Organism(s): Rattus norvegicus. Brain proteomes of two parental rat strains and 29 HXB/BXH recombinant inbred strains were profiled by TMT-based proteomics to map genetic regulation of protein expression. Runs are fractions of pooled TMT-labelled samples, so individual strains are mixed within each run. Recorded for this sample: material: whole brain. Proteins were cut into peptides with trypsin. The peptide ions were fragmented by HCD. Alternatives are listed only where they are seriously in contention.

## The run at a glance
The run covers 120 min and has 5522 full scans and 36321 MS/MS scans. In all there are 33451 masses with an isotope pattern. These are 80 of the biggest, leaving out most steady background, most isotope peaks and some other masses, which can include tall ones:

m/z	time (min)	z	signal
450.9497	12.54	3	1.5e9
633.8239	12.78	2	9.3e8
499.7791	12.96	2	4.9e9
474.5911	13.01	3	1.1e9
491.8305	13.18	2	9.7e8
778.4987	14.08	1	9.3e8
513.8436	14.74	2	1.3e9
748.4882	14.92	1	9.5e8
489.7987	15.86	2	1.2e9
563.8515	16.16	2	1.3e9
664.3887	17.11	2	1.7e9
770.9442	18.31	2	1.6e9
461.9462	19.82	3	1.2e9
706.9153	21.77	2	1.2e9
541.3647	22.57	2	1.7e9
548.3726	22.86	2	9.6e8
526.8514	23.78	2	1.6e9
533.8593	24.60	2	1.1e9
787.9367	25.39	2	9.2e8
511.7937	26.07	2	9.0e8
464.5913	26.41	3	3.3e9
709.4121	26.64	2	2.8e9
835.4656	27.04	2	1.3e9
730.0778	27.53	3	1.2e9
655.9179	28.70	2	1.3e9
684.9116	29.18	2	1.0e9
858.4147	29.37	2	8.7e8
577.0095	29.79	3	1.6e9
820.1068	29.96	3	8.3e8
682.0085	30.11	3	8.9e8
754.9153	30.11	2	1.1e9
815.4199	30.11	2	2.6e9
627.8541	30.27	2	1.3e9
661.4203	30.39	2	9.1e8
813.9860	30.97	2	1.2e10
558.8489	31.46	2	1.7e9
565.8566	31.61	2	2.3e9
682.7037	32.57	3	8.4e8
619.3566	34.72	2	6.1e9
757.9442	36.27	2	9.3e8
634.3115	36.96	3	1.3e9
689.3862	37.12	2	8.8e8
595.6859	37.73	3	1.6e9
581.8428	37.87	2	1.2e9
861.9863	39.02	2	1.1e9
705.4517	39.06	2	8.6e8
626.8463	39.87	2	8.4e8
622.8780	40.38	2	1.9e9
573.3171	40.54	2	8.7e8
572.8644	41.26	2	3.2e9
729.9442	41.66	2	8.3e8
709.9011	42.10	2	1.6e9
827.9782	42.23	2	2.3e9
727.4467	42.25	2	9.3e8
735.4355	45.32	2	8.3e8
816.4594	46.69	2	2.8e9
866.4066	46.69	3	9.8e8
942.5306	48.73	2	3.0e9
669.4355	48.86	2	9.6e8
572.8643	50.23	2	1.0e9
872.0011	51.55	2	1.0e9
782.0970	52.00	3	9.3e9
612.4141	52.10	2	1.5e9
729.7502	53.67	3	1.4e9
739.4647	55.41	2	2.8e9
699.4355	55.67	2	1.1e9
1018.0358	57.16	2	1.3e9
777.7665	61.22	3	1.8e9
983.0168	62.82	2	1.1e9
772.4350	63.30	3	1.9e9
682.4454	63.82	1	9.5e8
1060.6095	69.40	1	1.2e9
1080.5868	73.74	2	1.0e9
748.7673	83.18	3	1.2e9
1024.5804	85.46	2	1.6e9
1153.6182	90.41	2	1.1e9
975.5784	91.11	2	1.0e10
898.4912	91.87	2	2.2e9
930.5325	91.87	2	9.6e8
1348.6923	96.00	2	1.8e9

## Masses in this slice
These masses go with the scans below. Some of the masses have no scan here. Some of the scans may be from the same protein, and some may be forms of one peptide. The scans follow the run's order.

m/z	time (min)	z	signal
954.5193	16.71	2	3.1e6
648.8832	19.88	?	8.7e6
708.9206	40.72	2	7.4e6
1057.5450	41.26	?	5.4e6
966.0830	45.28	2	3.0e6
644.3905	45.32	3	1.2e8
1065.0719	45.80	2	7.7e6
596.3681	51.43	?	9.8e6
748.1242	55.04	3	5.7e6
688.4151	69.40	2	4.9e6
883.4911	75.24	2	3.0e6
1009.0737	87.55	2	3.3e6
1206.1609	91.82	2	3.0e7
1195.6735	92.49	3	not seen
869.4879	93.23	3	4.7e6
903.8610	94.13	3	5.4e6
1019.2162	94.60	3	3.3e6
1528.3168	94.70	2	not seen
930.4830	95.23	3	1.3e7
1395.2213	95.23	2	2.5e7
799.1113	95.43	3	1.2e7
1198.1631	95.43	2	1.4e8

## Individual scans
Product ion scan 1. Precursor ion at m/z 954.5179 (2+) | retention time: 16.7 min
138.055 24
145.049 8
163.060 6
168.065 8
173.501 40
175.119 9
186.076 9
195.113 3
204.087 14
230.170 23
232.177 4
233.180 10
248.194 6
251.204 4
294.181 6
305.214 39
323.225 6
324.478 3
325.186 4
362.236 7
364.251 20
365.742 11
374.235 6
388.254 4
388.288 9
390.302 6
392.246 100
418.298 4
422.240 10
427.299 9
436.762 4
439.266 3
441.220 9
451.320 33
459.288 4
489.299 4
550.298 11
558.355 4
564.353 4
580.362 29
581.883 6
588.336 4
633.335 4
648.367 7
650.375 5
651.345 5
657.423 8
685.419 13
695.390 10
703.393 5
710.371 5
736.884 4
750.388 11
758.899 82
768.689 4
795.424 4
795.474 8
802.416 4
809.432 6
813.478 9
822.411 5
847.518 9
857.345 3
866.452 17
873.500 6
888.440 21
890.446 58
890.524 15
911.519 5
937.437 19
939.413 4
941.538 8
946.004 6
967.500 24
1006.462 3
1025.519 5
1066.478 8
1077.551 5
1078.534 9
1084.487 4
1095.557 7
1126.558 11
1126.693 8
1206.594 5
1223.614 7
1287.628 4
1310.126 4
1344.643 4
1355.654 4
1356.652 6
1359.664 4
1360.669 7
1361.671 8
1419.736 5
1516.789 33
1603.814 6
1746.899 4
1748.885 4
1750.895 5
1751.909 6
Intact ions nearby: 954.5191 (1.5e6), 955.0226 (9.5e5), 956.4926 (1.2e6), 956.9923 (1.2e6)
ID: (tmtpro)-SPPVQQTGNDEK(tmtpro), very high
Explained peaks: 392.246 = b1+; 758.899 = y11++; 305.214 = intact tag; 1516.789 = y11+; 451.320 = y1+; 580.362 = y2+; 967.500 = y6+; 364.251 = a1+; 866.452 = y5+; 685.419 = b4+; 750.388 = y11-NH3++; 550.298 = int(PPVQQ); 422.240 = int(PPVQ); 695.390 = y3+; 813.478 = b5+; 1078.534 = y7-NH3+; 941.538 = b6+; 795.474 = b5-H2O+; 657.423 = a4+; 1095.557 = y7+; 1223.614 = y8+; 809.432 = y4+; 294.181 = int(PPV); 946.004 = precursor-NH3++; 651.345 = int(PPVQQT); 1077.551 = y7-H2O+; 1206.594 = y8-NH3+; 710.371 = y10++; 1419.736 = y10+; 558.355 = a3+; 325.186 = int(PVQ); 489.299 = b2+; 195.113 = int(PP)

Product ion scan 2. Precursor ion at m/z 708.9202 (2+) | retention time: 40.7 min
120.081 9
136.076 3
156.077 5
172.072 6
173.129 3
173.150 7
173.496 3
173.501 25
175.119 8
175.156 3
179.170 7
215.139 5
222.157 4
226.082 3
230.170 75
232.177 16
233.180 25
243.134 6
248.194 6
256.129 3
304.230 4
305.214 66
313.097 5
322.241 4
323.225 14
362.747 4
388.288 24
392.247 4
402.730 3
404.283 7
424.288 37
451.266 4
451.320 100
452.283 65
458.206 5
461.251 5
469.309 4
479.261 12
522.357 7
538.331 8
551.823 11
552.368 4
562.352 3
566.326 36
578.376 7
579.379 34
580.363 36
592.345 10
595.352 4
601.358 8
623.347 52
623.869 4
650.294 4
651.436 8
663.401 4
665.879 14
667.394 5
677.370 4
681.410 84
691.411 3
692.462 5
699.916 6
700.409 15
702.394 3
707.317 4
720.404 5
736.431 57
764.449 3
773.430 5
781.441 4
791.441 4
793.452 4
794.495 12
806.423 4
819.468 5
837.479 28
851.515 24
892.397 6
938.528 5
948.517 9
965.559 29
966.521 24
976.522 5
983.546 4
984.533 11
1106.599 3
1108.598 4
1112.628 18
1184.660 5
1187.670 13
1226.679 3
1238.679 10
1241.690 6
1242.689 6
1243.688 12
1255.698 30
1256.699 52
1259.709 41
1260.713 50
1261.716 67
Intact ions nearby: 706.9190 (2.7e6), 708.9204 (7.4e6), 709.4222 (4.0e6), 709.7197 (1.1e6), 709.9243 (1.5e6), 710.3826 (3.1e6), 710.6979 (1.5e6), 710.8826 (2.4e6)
ID: (tmtpro)-FNGITEK(tmtpro), very high
Explained peaks: 451.320 = y1+; 681.410 = y3+; 305.214 = intact tag; 452.283 = b1+; 736.431 = b4+; 623.347 = b3+; 424.288 = a1+; 566.326 = b2+; 580.363 = y2+; 965.559 = y6+; 837.479 = b5+; 851.515 = y5+; 966.521 = b6+; 700.409 = precursor-NH3++; 794.495 = y4+; 948.517 = b6-H2O+; 120.081 = imm(F); 538.331 = a2+; 699.916 = precursor-H2O++; 172.072 = int(NG); 819.468 = b5-H2O+; 938.528 = a6+; 215.139 = int(IT); 595.352 = a3+; 663.401 = y3-H2O+; 562.352 = y2-H2O+

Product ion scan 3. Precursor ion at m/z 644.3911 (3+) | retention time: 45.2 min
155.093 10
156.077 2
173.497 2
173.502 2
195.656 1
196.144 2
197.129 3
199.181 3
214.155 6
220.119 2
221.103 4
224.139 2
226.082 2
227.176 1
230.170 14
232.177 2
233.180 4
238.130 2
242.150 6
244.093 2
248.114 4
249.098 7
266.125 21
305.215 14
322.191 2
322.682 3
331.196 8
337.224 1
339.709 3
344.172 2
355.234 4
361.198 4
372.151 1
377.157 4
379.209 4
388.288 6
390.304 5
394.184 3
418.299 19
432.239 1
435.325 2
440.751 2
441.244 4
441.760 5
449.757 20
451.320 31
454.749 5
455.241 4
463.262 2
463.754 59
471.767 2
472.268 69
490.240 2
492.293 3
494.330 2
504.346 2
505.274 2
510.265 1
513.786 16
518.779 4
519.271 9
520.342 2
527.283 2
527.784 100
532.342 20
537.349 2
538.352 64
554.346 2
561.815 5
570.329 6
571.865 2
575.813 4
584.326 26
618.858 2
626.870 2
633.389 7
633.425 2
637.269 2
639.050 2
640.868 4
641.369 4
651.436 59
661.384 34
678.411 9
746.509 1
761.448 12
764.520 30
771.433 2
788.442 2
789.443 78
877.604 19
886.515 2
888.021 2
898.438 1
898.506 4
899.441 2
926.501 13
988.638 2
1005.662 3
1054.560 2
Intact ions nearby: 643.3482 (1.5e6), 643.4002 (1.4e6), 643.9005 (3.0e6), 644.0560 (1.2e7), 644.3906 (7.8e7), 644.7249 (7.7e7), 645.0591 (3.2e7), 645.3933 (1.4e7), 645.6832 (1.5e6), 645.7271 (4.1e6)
ID: (tmtpro)-LNEQHQLILSK(tmtpro), very high
Explained peaks: 527.784 = b6++; 789.443 = b4+; 538.352 = y2+; 463.754 = b5++; 651.436 = y3+; 661.384 = b3+; 451.320 = y1+; 764.520 = y4+; 584.326 = b7++; 266.125 = int(QH); 532.342 = b2+; 418.299 = b1+; 877.604 = y5+; 305.215 = intact tag; 926.501 = b5+; 761.448 = a4+; 519.271 = b6-NH3++; 633.389 = a3+; 242.150 = int(QL); 214.155 = int(QL-CO); 390.304 = a1+; 454.749 = b5-H2O++; 898.506 = a5+; 641.369 = b8++ iso1; 455.241 = b5-NH3++; 355.234 = int(QLI); 575.813 = b7-NH3++; 518.779 = b6-H2O++; 379.209 = int(HQL); 640.868 = b8++; 394.184 = int(QHQ); 1005.662 = y6+; 492.293 = int(HQLI); 199.181 = int(LI-CO); 988.638 = y6-NH3+; 771.433 = b4-H2O+; 238.130 = int(QH-CO); 244.093 = int(NE); 1054.560 = b6+; 571.865 = y7++; 520.342 = y2-H2O+; 633.425 = y3-H2O+; 226.082 = int(NE-H2O); 504.346 = a2+; 494.330 = y6-H2O++; 227.176 = int(LI); 372.151 = int(NEQ); 746.509 = y4-H2O+

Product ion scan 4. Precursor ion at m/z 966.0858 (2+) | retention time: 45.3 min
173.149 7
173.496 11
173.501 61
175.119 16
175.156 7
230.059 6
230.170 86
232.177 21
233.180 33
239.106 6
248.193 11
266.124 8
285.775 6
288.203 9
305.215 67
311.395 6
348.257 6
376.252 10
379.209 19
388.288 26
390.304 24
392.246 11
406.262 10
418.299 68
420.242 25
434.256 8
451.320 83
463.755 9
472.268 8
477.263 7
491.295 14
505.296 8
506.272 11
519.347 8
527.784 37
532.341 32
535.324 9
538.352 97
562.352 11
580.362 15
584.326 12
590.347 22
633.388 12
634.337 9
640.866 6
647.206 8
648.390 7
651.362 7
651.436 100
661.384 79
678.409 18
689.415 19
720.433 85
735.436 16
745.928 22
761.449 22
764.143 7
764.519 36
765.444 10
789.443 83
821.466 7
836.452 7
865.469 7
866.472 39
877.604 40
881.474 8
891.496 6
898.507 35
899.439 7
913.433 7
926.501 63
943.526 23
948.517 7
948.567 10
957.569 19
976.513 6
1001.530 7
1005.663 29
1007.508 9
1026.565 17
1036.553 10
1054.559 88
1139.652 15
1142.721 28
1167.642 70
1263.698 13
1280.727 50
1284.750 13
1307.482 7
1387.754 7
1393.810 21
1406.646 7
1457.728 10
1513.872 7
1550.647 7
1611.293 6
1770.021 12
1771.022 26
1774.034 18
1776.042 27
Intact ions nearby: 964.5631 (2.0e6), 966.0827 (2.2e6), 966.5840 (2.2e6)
Same neutral mass as scan 3, at another charge and at about the same time. Shared peaks include that scan's b7++, b8++, y1+, y2+, y3+, y4+, y5+ and y6+.
ID: (tmtpro)-LNEQHQLILSK(tmtpro), very high
Explained peaks: 651.436 = y3+; 538.352 = y2+; 1054.559 = b6+; 451.320 = y1+; 789.443 = b4+; 661.384 = b3+; 1167.642 = b7+; 418.299 = b1+; 305.215 = intact tag; 926.501 = b5+; 1280.727 = b8+; 877.604 = y5+; 527.784 = b6++; 764.519 = y4+; 898.507 = a5+; 532.341 = b2+; 1005.663 = y6+; 1142.721 = y7+; 390.304 = a1+; 761.449 = a4+; 1393.810 = b9+; 957.569 = precursor-NH3++; 379.209 = int(HQL); 1026.565 = a6+; 1139.652 = a7+; 1263.698 = b8-NH3+; 584.326 = b7++; 633.388 = a3+; 1036.553 = b6-H2O+; 463.755 = b5++; 266.124 = int(QH); 1513.872 = y10+; 640.866 = b8++

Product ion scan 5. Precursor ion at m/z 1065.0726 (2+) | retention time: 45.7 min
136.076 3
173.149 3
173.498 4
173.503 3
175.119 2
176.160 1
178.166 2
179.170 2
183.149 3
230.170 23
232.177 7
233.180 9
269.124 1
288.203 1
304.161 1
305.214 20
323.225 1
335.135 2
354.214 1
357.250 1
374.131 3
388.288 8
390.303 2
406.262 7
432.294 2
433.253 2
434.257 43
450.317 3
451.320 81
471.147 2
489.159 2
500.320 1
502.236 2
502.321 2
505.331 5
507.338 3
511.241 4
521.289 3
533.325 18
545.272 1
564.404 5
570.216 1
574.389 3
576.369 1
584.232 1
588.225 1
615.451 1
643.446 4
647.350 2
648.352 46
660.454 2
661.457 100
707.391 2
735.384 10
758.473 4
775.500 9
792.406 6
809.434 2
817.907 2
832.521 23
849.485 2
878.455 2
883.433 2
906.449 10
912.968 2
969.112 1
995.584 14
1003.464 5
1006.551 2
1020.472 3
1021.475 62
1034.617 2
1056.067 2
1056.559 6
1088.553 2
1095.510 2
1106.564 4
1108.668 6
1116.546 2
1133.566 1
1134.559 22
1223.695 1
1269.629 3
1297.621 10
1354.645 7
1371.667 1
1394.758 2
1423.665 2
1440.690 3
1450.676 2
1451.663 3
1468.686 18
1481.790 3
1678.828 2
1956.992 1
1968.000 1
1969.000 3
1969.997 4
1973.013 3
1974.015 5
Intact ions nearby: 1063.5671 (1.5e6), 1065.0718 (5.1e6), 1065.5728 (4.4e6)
ID: (tmtpro)-EVDSGNDIYGNPIK(tmtpro), very high
Explained peaks: 661.457 = y3+; 451.320 = y1+; 1021.475 = b7+; 648.352 = b3+; 434.257 = b1+; 832.521 = y5+; 1134.559 = b8+; 305.214 = intact tag; 1468.686 = b11+; 533.325 = b2+; 995.584 = y6+; 1297.621 = b9+; 735.384 = b4+; 906.449 = b6+; 775.500 = y4+; 406.262 = a1+; 1354.645 = b10+; 792.406 = b5+; 1108.668 = y7+; 1056.559 = precursor-NH3++; 564.404 = y2+; 1003.464 = b7-H2O+; 505.331 = a2+; 1106.564 = a8+; 643.446 = y3-H2O+; 758.473 = y4-NH3+; 1451.663 = b11-NH3+; 374.131 = int(DSGN); 1440.690 = a11+; 1269.629 = a9+; 1481.790 = y11+; 136.076 = imm(Y); 1056.067 = precursor-H2O++; 335.135 = int(YGN); 878.455 = a6+; 1116.546 = b8-H2O+; 1678.828 = b13+; 1450.676 = b11-H2O+; 1394.758 = y10+; 707.391 = a4+; 1223.695 = y8+; 269.124 = int(GNP)

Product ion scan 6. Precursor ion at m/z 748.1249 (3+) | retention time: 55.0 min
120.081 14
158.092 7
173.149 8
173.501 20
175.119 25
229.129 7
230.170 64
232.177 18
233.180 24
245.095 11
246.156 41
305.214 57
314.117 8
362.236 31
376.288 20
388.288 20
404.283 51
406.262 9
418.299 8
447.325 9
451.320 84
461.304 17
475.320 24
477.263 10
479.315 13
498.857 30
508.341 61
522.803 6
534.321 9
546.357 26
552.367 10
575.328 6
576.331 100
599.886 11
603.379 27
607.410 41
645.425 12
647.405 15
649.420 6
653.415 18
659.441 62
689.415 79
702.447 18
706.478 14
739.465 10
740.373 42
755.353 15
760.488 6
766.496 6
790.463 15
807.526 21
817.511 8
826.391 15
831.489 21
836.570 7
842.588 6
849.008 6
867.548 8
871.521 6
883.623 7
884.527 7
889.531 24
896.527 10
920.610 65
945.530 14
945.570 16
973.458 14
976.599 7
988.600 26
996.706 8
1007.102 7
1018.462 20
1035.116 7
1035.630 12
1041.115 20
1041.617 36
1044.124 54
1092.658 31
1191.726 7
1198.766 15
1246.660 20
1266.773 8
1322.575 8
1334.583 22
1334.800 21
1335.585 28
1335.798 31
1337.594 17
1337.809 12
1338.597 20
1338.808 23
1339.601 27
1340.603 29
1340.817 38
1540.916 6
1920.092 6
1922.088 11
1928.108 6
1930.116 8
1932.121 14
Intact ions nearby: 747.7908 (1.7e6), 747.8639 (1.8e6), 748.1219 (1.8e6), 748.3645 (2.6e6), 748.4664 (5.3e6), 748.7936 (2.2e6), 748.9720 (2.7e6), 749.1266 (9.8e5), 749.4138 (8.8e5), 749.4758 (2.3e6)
ID: (tmtpro)-GLAGVENVSDLK(tmtpro)K(tmtpro), very high
Explained peaks: 451.320 = y1+; 305.214 = intact tag; 362.236 = b1+; 498.857 = y3++; 603.379 = b4+; 546.357 = b3+; 475.320 = b2+; 831.489 = b6+; 1246.660 = b10+; 702.447 = b5+; 1198.766 = y5+; 945.530 = b7+; 599.886 = y5++; 896.527 = b12++; 447.325 = a2+; 996.706 = y3+; 883.623 = y2+; 884.527 = y11++; 849.008 = y10++; 649.420 = y6++; 1540.916 = y8+

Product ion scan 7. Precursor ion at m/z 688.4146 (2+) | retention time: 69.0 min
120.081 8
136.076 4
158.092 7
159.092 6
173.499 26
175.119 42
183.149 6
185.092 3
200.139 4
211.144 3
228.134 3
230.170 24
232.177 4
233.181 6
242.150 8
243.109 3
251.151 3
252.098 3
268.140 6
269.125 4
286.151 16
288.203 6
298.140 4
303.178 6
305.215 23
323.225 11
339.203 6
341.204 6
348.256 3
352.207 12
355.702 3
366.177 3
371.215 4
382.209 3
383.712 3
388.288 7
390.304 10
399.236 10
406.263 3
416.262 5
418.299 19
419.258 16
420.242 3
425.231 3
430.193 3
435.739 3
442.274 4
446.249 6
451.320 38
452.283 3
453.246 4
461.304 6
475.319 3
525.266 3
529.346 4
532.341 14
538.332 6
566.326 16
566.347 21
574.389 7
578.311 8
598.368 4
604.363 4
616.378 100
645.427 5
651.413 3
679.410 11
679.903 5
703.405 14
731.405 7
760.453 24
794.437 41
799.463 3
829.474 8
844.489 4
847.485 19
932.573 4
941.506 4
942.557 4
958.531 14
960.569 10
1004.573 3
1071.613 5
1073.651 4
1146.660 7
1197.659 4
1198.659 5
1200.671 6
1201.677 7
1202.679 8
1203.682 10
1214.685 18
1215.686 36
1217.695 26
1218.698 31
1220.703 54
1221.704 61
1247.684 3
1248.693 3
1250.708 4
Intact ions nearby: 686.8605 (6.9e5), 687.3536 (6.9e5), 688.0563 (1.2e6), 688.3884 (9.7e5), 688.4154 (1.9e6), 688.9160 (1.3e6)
ID: (tmtpro)-LNIDSIIQR, very high
Explained peaks: 616.378 = y5+; 175.119 = y1+; 760.453 = b4+; 305.215 = intact tag; 847.485 = b5+; 418.299 = b1+; 286.151 = y2-NH3+; 958.531 = y8+; 532.341 = b2+; 679.410 = precursor-H2O++; 960.569 = b6+; 390.304 = a1+; 399.236 = y3-NH3+; 829.474 = b5-H2O+; 731.405 = y6+; 158.092 = y1-NH3+; 303.178 = y2+; 416.262 = y3+; 679.903 = precursor-NH3++; 645.427 = b3+; 1073.651 = b7+; 941.506 = y8-NH3+; 529.346 = y4+; 932.573 = a6+; 844.489 = y7+; 598.368 = y5-H2O+; 942.557 = b6-H2O+; 430.193 = int(NIDS)

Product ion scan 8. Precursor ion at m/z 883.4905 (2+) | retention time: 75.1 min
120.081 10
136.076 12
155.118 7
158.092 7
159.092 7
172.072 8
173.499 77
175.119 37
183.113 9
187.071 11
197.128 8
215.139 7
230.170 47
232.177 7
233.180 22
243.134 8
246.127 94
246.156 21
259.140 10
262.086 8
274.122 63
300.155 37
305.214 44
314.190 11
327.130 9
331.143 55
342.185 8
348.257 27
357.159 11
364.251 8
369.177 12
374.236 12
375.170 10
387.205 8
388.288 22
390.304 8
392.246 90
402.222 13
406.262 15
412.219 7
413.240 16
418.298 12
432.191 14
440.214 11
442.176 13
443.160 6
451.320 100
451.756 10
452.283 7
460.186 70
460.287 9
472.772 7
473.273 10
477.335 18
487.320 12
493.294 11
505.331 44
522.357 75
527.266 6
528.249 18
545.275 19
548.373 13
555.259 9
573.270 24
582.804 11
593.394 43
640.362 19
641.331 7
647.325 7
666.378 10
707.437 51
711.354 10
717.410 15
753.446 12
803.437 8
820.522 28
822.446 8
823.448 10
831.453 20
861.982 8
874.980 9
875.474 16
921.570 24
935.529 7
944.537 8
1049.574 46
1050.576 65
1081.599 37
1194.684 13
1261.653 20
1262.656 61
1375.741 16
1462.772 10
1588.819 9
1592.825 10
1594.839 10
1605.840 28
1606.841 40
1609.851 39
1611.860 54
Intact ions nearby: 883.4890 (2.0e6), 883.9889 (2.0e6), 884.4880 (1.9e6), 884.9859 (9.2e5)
ID: (tmtpro)-SLPDNIFGGTALTR, very high
Explained peaks: 392.246 = b1+; 1049.574 = y10+; 505.331 = b2+; 305.214 = intact tag; 175.119 = y1+; 831.453 = b5+; 1261.653 = y12+; 477.335 = a2+; 875.474 = precursor-NH3++ iso1; 717.410 = b4+; 487.320 = b2-H2O+; 582.804 = y11++; 120.081 = imm(F); 259.140 = y2-NH3+; 460.287 = y4+; 874.980 = precursor-NH3++; 364.251 = a1+; 822.446 = y8+; 944.537 = b6+; 935.529 = y9+; 158.092 = y1-NH3+

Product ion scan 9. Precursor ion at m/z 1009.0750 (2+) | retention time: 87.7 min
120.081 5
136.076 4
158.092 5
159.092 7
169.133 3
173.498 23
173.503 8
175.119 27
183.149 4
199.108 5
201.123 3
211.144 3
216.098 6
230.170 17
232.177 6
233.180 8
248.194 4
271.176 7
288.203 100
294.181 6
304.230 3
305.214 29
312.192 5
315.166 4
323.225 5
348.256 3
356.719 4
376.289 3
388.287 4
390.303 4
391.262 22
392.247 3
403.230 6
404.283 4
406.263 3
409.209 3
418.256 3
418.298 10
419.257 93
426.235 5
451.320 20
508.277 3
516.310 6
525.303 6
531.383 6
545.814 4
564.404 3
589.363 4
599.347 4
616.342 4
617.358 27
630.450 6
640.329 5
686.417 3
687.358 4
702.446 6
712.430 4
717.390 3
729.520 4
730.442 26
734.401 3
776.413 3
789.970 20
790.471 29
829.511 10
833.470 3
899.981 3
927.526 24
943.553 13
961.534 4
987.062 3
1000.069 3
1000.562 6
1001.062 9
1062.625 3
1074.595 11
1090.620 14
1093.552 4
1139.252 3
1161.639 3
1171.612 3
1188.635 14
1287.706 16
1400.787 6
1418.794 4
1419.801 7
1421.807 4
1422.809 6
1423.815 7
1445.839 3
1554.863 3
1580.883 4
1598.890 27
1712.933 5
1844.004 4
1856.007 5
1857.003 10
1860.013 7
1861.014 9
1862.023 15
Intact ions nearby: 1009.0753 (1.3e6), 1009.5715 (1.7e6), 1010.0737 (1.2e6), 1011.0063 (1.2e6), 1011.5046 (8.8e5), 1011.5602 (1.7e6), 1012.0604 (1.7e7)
ID: (tmtpro)-NPTIVNFPITNVDLR, very high
Explained peaks: 288.203 = y2+; 419.257 = b1+; 305.214 = intact tag; 1598.890 = y14+; 617.358 = b3+; 175.119 = y1+; 730.442 = b4+; 927.526 = y8+; 391.262 = a1+; 1287.706 = y11+; 1188.635 = y10+; 1090.620 = b7+; 943.553 = b6+; 1074.595 = y9+; 829.511 = b5+; 1001.062 = precursor-NH3++ iso1; 271.176 = y2-NH3+; 1400.787 = y12+; 516.310 = b2+; 403.230 = y3+; 702.446 = a4+; 294.181 = int(PTI-H2O); 216.098 = int(TN); 1000.562 = precursor-NH3++; 525.303 = int(PTIVN); 120.081 = imm(F); 640.329 = int(PITNVD); 426.235 = int(PITN); 158.092 = y1-NH3+; 199.108 = int(PT); 312.192 = int(PTI); 183.149 = int(PI-CO); 712.430 = b4-H2O+; 315.166 = int(TNV); 599.347 = b3-H2O+; 1580.883 = y14-H2O+; 589.363 = a3+; 616.342 = y5+; 211.144 = int(PI); 717.390 = y6+; 1171.612 = y10-NH3+; 1000.069 = precursor-H2O++; 1062.625 = a7+

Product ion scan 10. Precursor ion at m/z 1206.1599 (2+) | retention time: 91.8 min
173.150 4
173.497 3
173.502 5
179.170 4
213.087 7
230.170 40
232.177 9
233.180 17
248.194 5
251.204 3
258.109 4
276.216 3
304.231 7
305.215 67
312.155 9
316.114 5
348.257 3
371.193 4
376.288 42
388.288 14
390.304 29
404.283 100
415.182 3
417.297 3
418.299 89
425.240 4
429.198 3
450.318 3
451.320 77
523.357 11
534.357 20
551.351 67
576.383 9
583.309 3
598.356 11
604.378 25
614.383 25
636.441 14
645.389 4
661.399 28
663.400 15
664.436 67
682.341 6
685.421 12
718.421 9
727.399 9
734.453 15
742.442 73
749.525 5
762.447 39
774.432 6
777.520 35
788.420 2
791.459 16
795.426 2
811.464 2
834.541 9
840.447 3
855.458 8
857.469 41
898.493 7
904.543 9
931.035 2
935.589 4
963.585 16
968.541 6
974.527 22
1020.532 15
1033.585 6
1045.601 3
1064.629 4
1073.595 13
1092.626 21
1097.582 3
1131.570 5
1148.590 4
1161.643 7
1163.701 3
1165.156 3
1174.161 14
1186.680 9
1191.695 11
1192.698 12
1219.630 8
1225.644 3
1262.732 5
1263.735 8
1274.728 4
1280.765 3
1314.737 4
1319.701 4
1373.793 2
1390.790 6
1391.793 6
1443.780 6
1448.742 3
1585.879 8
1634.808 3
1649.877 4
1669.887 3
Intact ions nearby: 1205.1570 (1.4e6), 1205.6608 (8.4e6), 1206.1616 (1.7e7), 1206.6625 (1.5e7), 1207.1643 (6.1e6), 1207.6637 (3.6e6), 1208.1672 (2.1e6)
ID: (tmtpro)-LWGTPDVIQEIQEM(ox)K(tmtpro), very high
Explained peaks: 418.299 = b1+; 451.320 = y1+; 305.215 = intact tag; 762.447 = b4+; 390.304 = a1+; 661.399 = b3+; 604.378 = b2+; 974.527 = b6+; 534.357 = y2-CH4SO+; 791.459 = y4-CH4SO+; 734.453 = a4+; 663.400 = y3-CH4SO+; 1174.161 = precursor-CH4SO++; 1073.595 = b7+; 598.356 = y2+; 904.543 = y5-CH4SO+; 576.383 = a2+; 727.399 = y3+; 1186.680 = b8+; 312.155 = int(PDV); 1585.879 = y11-CH4SO+; 855.458 = y4+; 1161.643 = y7-CH4SO+; 1033.585 = y6-CH4SO+; 968.541 = y5+; 682.341 = int(PDVIQE); 1443.780 = b10+; 1274.728 = y8-CH4SO+; 425.240 = int(PDVI); 1314.737 = b9+; 371.193 = int(IQE); 1649.877 = y11+; 1225.644 = y7+; 1097.582 = y6+; 1045.601 = a7+; 1373.793 = y9-CH4SO+

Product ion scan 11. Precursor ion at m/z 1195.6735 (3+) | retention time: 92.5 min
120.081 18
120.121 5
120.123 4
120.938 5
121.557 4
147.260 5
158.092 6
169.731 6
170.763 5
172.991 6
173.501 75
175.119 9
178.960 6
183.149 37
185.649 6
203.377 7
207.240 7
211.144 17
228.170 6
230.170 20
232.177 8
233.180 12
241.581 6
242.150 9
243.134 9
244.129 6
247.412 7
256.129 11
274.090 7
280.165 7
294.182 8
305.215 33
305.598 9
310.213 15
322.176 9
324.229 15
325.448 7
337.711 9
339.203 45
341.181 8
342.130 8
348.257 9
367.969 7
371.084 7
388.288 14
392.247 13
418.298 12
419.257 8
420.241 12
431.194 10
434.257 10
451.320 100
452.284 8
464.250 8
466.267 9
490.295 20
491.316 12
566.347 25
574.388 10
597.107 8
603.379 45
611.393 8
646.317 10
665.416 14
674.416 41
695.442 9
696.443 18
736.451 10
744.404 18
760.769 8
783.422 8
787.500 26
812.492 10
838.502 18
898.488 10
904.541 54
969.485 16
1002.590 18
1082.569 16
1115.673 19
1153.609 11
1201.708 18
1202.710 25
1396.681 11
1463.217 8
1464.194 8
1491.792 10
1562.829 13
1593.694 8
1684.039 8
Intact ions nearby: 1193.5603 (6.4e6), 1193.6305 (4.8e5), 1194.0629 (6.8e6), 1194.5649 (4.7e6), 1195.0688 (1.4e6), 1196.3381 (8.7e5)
ID: (tmtpro)-NAIAITNISSSDAPLQPLVSSPSLPAAVDK(tmtpro), very high
Explained peaks: 451.320 = y1+; 904.541 = y6+; 339.203 = int(PLQ); 603.379 = b3+; 674.416 = b4+; 305.215 = intact tag; 787.500 = b5+; 566.347 = y2+; 1202.710 = b9+; 490.295 = b2+; 1115.673 = b8+; 1002.590 = b7+; 1201.708 = y9+; 310.213 = int(PLV); 665.416 = y3+; 1562.829 = b13+; 1491.792 = b12+; 736.451 = y4+; 242.150 = int(AAV); 466.267 = int(PSLPA); 419.257 = b1+; 452.284 = int(LQPL)

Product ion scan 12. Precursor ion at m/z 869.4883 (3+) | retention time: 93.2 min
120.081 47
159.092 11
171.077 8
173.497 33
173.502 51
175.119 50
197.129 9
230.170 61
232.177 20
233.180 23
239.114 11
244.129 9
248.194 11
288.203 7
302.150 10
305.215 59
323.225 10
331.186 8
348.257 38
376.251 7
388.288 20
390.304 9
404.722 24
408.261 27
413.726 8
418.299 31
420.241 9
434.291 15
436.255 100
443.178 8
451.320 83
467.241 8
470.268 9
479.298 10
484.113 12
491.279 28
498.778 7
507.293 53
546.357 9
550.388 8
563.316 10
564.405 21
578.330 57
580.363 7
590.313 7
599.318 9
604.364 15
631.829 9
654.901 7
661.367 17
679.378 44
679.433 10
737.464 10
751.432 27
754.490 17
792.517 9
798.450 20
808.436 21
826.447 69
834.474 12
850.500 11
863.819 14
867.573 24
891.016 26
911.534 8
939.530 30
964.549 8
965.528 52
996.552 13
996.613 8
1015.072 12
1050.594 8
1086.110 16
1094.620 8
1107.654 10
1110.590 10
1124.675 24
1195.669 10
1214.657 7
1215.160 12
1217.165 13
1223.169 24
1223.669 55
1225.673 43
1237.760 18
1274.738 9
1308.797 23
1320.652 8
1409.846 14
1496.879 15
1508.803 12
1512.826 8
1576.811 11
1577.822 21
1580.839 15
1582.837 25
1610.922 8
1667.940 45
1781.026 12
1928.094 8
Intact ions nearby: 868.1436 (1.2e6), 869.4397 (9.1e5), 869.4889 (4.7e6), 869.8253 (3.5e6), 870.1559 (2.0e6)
ID: (tmtpro)-MAATFIGNSTAIQELFK(tmtpro)R, very high
Explained peaks: 436.255 = b1+; 826.447 = b5+; 305.215 = intact tag; 578.330 = b3+; 507.293 = b2+; 175.119 = y1+; 120.081 = imm(F); 1667.940 = y12+; 679.378 = b4+; 939.530 = b6+; 408.261 = a1+; 891.016 = y13++; 867.573 = y4+; 1124.675 = y6+; 1308.797 = y8+; 808.436 = b5-H2O+; 798.450 = a5+; 1237.760 = y7+; 754.490 = y3+; 661.367 = b4-H2O+; 1086.110 = y17++; 1496.879 = y10+; 434.291 = y4++; 863.819 = precursor-NH3+++; 1409.846 = y9+; 996.552 = b7+; 1015.072 = y15++; 834.474 = y12++; 1781.026 = y13+; 1107.654 = y6-NH3+; 479.298 = a2+; 737.464 = y3-NH3+; 1110.590 = b8+; 244.129 = int(AAT); 996.613 = y5+; 1050.594 = y16++; 964.549 = y14++; 911.534 = a6+; 1928.094 = y14+; 1610.922 = y11+; 654.901 = y8++
Another precursor seems to contribute: (tmtpro)-ADIFVDPVLHTAC(cam)ALDIK(tmtpro)/3 at m/z 869.49, with 451.320 = y1+; 491.279 = b2+; 564.405 = y2+; 604.364 = b3+; 679.433 = y3+; 751.432 = b4+; 792.517 = y4+; 850.500 = b5+; 965.528 = b6+; 1094.620 = y7+; 1195.669 = y8+; 1274.738 = b9+

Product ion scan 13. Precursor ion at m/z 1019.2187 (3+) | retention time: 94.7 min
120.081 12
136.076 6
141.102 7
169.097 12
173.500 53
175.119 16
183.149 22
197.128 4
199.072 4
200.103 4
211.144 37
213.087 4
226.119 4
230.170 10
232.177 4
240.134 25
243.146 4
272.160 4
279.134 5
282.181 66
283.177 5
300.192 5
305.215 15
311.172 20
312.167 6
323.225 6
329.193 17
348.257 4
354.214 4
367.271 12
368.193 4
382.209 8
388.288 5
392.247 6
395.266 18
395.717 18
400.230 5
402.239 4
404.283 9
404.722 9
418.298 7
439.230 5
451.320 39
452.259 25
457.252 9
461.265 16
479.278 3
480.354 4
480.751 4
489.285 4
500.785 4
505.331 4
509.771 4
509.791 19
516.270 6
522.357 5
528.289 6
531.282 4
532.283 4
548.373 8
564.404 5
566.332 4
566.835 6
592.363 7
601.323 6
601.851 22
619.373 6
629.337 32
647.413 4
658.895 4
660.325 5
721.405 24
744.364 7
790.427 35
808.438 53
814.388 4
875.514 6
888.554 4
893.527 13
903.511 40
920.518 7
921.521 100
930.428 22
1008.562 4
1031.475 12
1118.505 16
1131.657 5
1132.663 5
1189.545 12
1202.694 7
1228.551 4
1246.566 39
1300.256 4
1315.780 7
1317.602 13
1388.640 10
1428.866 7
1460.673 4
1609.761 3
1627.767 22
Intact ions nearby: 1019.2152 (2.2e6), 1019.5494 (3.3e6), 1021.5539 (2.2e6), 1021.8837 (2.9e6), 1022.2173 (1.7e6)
ID: (tmtpro)-SSLESIPLALLPAAAAGASTGEDTAGAGPR, high
Explained peaks: 921.521 = b6+; 282.181 = int(PLA); 808.438 = b5+; 903.511 = b6-H2O+; 1246.566 = y14+; 211.144 = int(IP); 790.427 = b5-H2O+; 629.337 = y7+; 240.134 = int(PAA); 721.405 = b4+; 183.149 = int(IP-CO); 930.428 = y10+; 1627.767 = y19+; 311.172 = int(PAAA); 395.266 = int(IPLA); 329.193 = y3+; 1118.505 = y12+; 461.265 = b2-H2O+; 175.119 = y1+; 305.215 = intact tag; 1317.602 = y15+; 893.527 = a6+; 1189.545 = y13+; 1031.475 = y11+; 169.097 = int(PA); 1388.640 = y16+; 457.252 = y5+; 382.209 = int(PAAAA); 1315.780 = b10+; 1202.694 = b9+; 141.102 = int(PA-CO); 744.364 = y8+; 592.363 = b3+; 1428.866 = b11+; 392.247 = b1+; 528.289 = y6+; 312.167 = y3-NH3+; 400.230 = y4+; 439.230 = int(PAAAAG); 1132.663 = b8+ iso1; 1131.657 = b8+; 814.388 = y19++; 226.119 = int(AGP); 200.103 = int(AAG); 1228.551 = y14-H2O+; 479.278 = b2+; 1609.761 = y19-H2O+

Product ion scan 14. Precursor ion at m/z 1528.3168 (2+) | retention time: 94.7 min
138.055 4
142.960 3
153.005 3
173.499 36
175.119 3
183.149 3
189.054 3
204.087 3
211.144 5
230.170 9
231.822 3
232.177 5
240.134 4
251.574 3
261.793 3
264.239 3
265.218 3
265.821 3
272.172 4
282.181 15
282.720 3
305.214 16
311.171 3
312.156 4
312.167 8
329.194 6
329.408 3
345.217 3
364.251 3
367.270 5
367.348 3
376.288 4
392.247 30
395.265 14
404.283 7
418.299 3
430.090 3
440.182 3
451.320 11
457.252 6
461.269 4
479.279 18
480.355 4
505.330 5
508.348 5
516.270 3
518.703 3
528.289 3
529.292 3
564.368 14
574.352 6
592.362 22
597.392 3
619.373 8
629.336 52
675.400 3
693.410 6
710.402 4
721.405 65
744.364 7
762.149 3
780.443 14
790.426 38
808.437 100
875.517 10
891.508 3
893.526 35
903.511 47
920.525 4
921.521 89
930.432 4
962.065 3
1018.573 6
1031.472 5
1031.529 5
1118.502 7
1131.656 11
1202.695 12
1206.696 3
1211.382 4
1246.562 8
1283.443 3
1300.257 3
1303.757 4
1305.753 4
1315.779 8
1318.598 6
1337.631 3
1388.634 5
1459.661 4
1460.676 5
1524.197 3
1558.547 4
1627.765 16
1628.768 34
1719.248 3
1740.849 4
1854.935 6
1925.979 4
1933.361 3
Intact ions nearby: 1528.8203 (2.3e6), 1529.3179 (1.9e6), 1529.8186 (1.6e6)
The same neutral mass as scan 13, at another charge and at about the same time. Shared peaks include scan 13's y7+, y8+, y10+, y11+, y12+, y14+, y16+ and y19+.
ID: (tmtpro)-SSLESIPLALLPAAAAGASTGEDTAGAGPR, very high
Explained peaks: 808.437 = b5+; 921.521 = b6+; 721.405 = b4+; 629.336 = y7+; 903.511 = b6-H2O+; 790.426 = b5-H2O+; 893.526 = a6+; 392.247 = b1+; 592.362 = b3+; 479.279 = b2+; 305.214 = intact tag; 1627.765 = y19+; 282.181 = int(PLA); 395.265 = int(IPLA); 780.443 = a5+; 564.368 = a3+; 1202.695 = b9+; 1131.656 = b8+; 312.167 = y3-NH3+; 1246.562 = y14+; 1315.779 = b10+; 1118.502 = y12+; 744.364 = y8+; 457.252 = y5+; 329.194 = y3+; 693.410 = a4+; 574.352 = b3-H2O+; 1018.573 = b7+; 1031.472 = y11+; 1388.634 = y16+; 508.348 = int(PLALL); 211.144 = int(IP); 1740.849 = y20+; 240.134 = int(PAA); 930.432 = y10+; 272.172 = y2+; 461.269 = b2-H2O+; 183.149 = int(IP-CO); 311.171 = int(PAAA); 364.251 = a1+; 528.289 = y6+; 175.119 = y1+

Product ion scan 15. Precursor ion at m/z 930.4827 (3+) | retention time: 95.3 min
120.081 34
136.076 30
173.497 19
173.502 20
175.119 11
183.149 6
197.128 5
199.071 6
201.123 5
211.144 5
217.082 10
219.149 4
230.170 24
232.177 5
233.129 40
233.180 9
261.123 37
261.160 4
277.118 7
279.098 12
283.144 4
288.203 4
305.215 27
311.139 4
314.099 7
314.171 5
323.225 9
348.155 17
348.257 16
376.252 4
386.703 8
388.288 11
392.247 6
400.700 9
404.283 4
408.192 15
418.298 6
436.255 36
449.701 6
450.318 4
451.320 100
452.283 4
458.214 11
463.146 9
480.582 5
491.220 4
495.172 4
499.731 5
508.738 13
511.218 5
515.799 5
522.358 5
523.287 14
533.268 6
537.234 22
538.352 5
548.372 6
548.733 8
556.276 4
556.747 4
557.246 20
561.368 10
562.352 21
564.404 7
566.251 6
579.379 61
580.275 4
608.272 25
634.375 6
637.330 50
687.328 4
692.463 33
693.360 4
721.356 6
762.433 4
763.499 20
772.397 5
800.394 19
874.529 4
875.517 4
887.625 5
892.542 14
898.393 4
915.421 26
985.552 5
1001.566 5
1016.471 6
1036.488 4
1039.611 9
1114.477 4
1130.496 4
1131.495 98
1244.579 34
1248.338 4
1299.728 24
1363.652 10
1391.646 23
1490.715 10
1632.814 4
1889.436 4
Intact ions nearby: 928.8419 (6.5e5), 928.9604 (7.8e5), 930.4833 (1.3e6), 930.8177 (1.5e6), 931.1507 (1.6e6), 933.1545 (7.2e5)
ID: (tmtpro)-MSNYDTDLFVPYFEAIQK(tmtpro), very high
Explained peaks: 451.320 = y1+; 1131.495 = b7+; 579.379 = y2+; 637.330 = b3+; 233.129 = int(PY-CO); 261.123 = int(PY); 436.255 = b1+; 120.081 = imm(F); 1244.579 = b8+; 692.463 = y3+; 136.076 = imm(Y); 305.215 = intact tag; 915.421 = b5+; 608.272 = int(PYFEA); 1299.728 = y8+; 1391.646 = b9+; 537.234 = int(PYFE); 562.352 = y2-NH3+; 763.499 = y4+; 800.394 = b4+; 348.155 = int(FEA); 408.192 = int(PYF); 523.287 = b2+; 892.542 = y5+; 279.098 = int(YD); 217.082 = int(DT); 1490.715 = b10+; 1363.652 = a9+; 561.368 = y2-H2O+; 1039.611 = y6+; 277.118 = int(FE); 199.071 = int(DT-H2O); 721.356 = int(PYFEAI); 1016.471 = b6+; 197.128 = int(VP); 772.397 = a4+; 314.171 = int(EAI); 511.218 = int(YFEA); 1114.477 = b7-NH3+; 283.144 = int(YF-CO); 875.517 = y5-NH3+; 874.529 = y5-H2O+; 261.160 = int(LF); 495.172 = int(YDTD); 898.393 = b5-NH3+; 311.139 = int(YF)

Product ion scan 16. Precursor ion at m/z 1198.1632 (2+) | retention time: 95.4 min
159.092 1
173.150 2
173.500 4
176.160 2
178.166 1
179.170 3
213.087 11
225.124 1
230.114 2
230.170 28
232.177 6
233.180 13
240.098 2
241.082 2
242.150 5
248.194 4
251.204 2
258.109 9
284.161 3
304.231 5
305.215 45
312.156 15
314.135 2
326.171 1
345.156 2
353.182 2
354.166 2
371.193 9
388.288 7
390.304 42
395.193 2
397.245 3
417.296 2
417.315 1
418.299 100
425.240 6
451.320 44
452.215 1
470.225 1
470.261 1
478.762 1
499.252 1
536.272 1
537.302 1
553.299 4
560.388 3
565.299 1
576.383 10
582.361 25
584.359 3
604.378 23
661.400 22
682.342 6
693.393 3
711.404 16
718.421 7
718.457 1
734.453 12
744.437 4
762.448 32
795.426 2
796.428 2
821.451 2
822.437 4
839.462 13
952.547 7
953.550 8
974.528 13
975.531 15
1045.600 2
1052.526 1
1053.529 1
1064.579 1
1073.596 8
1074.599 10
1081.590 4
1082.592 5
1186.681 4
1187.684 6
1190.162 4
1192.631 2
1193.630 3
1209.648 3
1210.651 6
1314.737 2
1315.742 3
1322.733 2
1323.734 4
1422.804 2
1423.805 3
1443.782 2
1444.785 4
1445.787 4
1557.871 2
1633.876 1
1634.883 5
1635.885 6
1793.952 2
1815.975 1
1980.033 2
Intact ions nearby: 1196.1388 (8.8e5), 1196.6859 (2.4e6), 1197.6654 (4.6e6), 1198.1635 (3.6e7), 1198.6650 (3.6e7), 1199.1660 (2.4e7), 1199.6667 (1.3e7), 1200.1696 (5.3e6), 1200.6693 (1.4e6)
Against scan 10, this peptide measures about 15.99 Da lighter. Shared peaks include scan 10's b3+, b4+, b6+, b7+, b8+, b9+, b10+ and y1+. Moved by the same mass: that scan's y2+ to 582.361, y3+ to 711.404, y4+ to 839.462, y5+ to 952.547, y6+ to 1081.590.
ID: (tmtpro)-LWGTPDVIQEIQEMK(tmtpro), very high
Explained peaks: 418.299 = b1+; 305.215 = intact tag; 451.320 = y1+; 390.304 = a1+; 762.448 = b4+; 582.361 = y2+; 604.378 = b2+; 661.400 = b3+; 711.404 = y3+; 975.531 = b6+ iso1; 312.156 = int(PDV); 839.462 = y4+; 974.528 = b6+; 734.453 = a4+; 213.087 = int(PD); 1074.599 = b7+ iso1; 576.383 = a2+; 258.109 = int(QE); 371.193 = int(IQE); 1073.596 = b7+; 953.550 = y5+ iso1; 952.547 = y5+; 1187.684 = b8+ iso1; 682.342 = int(PDVIQE); 425.240 = int(PDVI); 1082.592 = y6+ iso1; 242.150 = int(IQ); 1186.681 = b8+; 1081.590 = y6+; 744.437 = b4-H2O+; 822.437 = y4-NH3+; 553.299 = int(PDVIQ); 1209.648 = y7+; 693.393 = y3-H2O+; 821.451 = y4-H2O+; 353.182 = int(IQE-H2O); 1192.631 = y7-NH3+; 230.114 = int(QE-CO); 314.135 = int(TPD); 1443.782 = b10+; 1045.600 = a7+; 345.156 = int(WGT); 1322.733 = y8+; 1314.737 = b9+; 240.098 = int(QE-H2O); 1633.876 = y11+; 470.261 = int(VIQE); 159.092 = imm(W); 499.252 = int(QEIQ)

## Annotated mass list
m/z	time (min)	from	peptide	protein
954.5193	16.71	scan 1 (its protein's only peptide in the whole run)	(tmtpro)-SPPVQQTGNDEK(tmtpro)	Pdzd4 (rests on one peptide)
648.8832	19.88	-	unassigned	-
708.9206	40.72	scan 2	(tmtpro)-FNGITEK(tmtpro)	Usp39
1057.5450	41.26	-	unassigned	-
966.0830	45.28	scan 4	(tmtpro)-LNEQHQLILSK(tmtpro)	Smap1
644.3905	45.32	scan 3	(tmtpro)-LNEQHQLILSK(tmtpro)	Smap1
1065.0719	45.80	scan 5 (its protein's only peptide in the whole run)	(tmtpro)-EVDSGNDIYGNPIK(tmtpro)	Timp2 (rests on one peptide)
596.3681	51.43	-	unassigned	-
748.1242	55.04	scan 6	(tmtpro)-GLAGVENVSDLK(tmtpro)K(tmtpro)	Pygm
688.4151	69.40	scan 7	(tmtpro)-LNIDSIIQR	Ppp1cc
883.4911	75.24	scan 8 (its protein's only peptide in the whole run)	(tmtpro)-SLPDNIFGGTALTR	Slitrk2 (rests on one peptide)
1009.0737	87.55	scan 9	(tmtpro)-NPTIVNFPITNVDLR	Usp39
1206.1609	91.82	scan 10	(tmtpro)-LWGTPDVIQEIQEM(ox)K(tmtpro)	Slc2a3
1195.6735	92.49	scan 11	(tmtpro)-NAIAITNISSSDAPLQPLVSSPSLPAAVDK(tmtpro)	Smap1
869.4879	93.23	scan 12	(tmtpro)-MAATFIGNSTAIQELFK(tmtpro)R	a variant or close relative of Tubb2a
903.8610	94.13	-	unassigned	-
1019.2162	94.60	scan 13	(tmtpro)-SSLESIPLALLPAAAAGASTGEDTAGAGPR	Exoc8
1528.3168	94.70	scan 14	(tmtpro)-SSLESIPLALLPAAAAGASTGEDTAGAGPR	Exoc8
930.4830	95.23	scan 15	(tmtpro)-MSNYDTDLFVPYFEAIQK(tmtpro)	Aars1
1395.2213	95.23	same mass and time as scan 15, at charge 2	(tmtpro)-MSNYDTDLFVPYFEAIQK(tmtpro)	Aars1
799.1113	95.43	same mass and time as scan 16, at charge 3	(tmtpro)-LWGTPDVIQEIQEMK(tmtpro)	Slc2a3
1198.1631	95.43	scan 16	(tmtpro)-LWGTPDVIQEIQEMK(tmtpro)	Slc2a3

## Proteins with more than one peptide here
- Scans 2 and 9: 2 peptides of Ubiquitin carboxyl-terminal hydrolase 39 (Usp39, A6IAA2). These scans cover residues 421-427 and 466-480 of its 568 residues.
- Scans 3, 4 and 11: 2 peptides of Small ArfGAP 1 (Smap1, A0ABK0L9X6). These scans cover residues 115-125 and 234-263 of its 569 residues.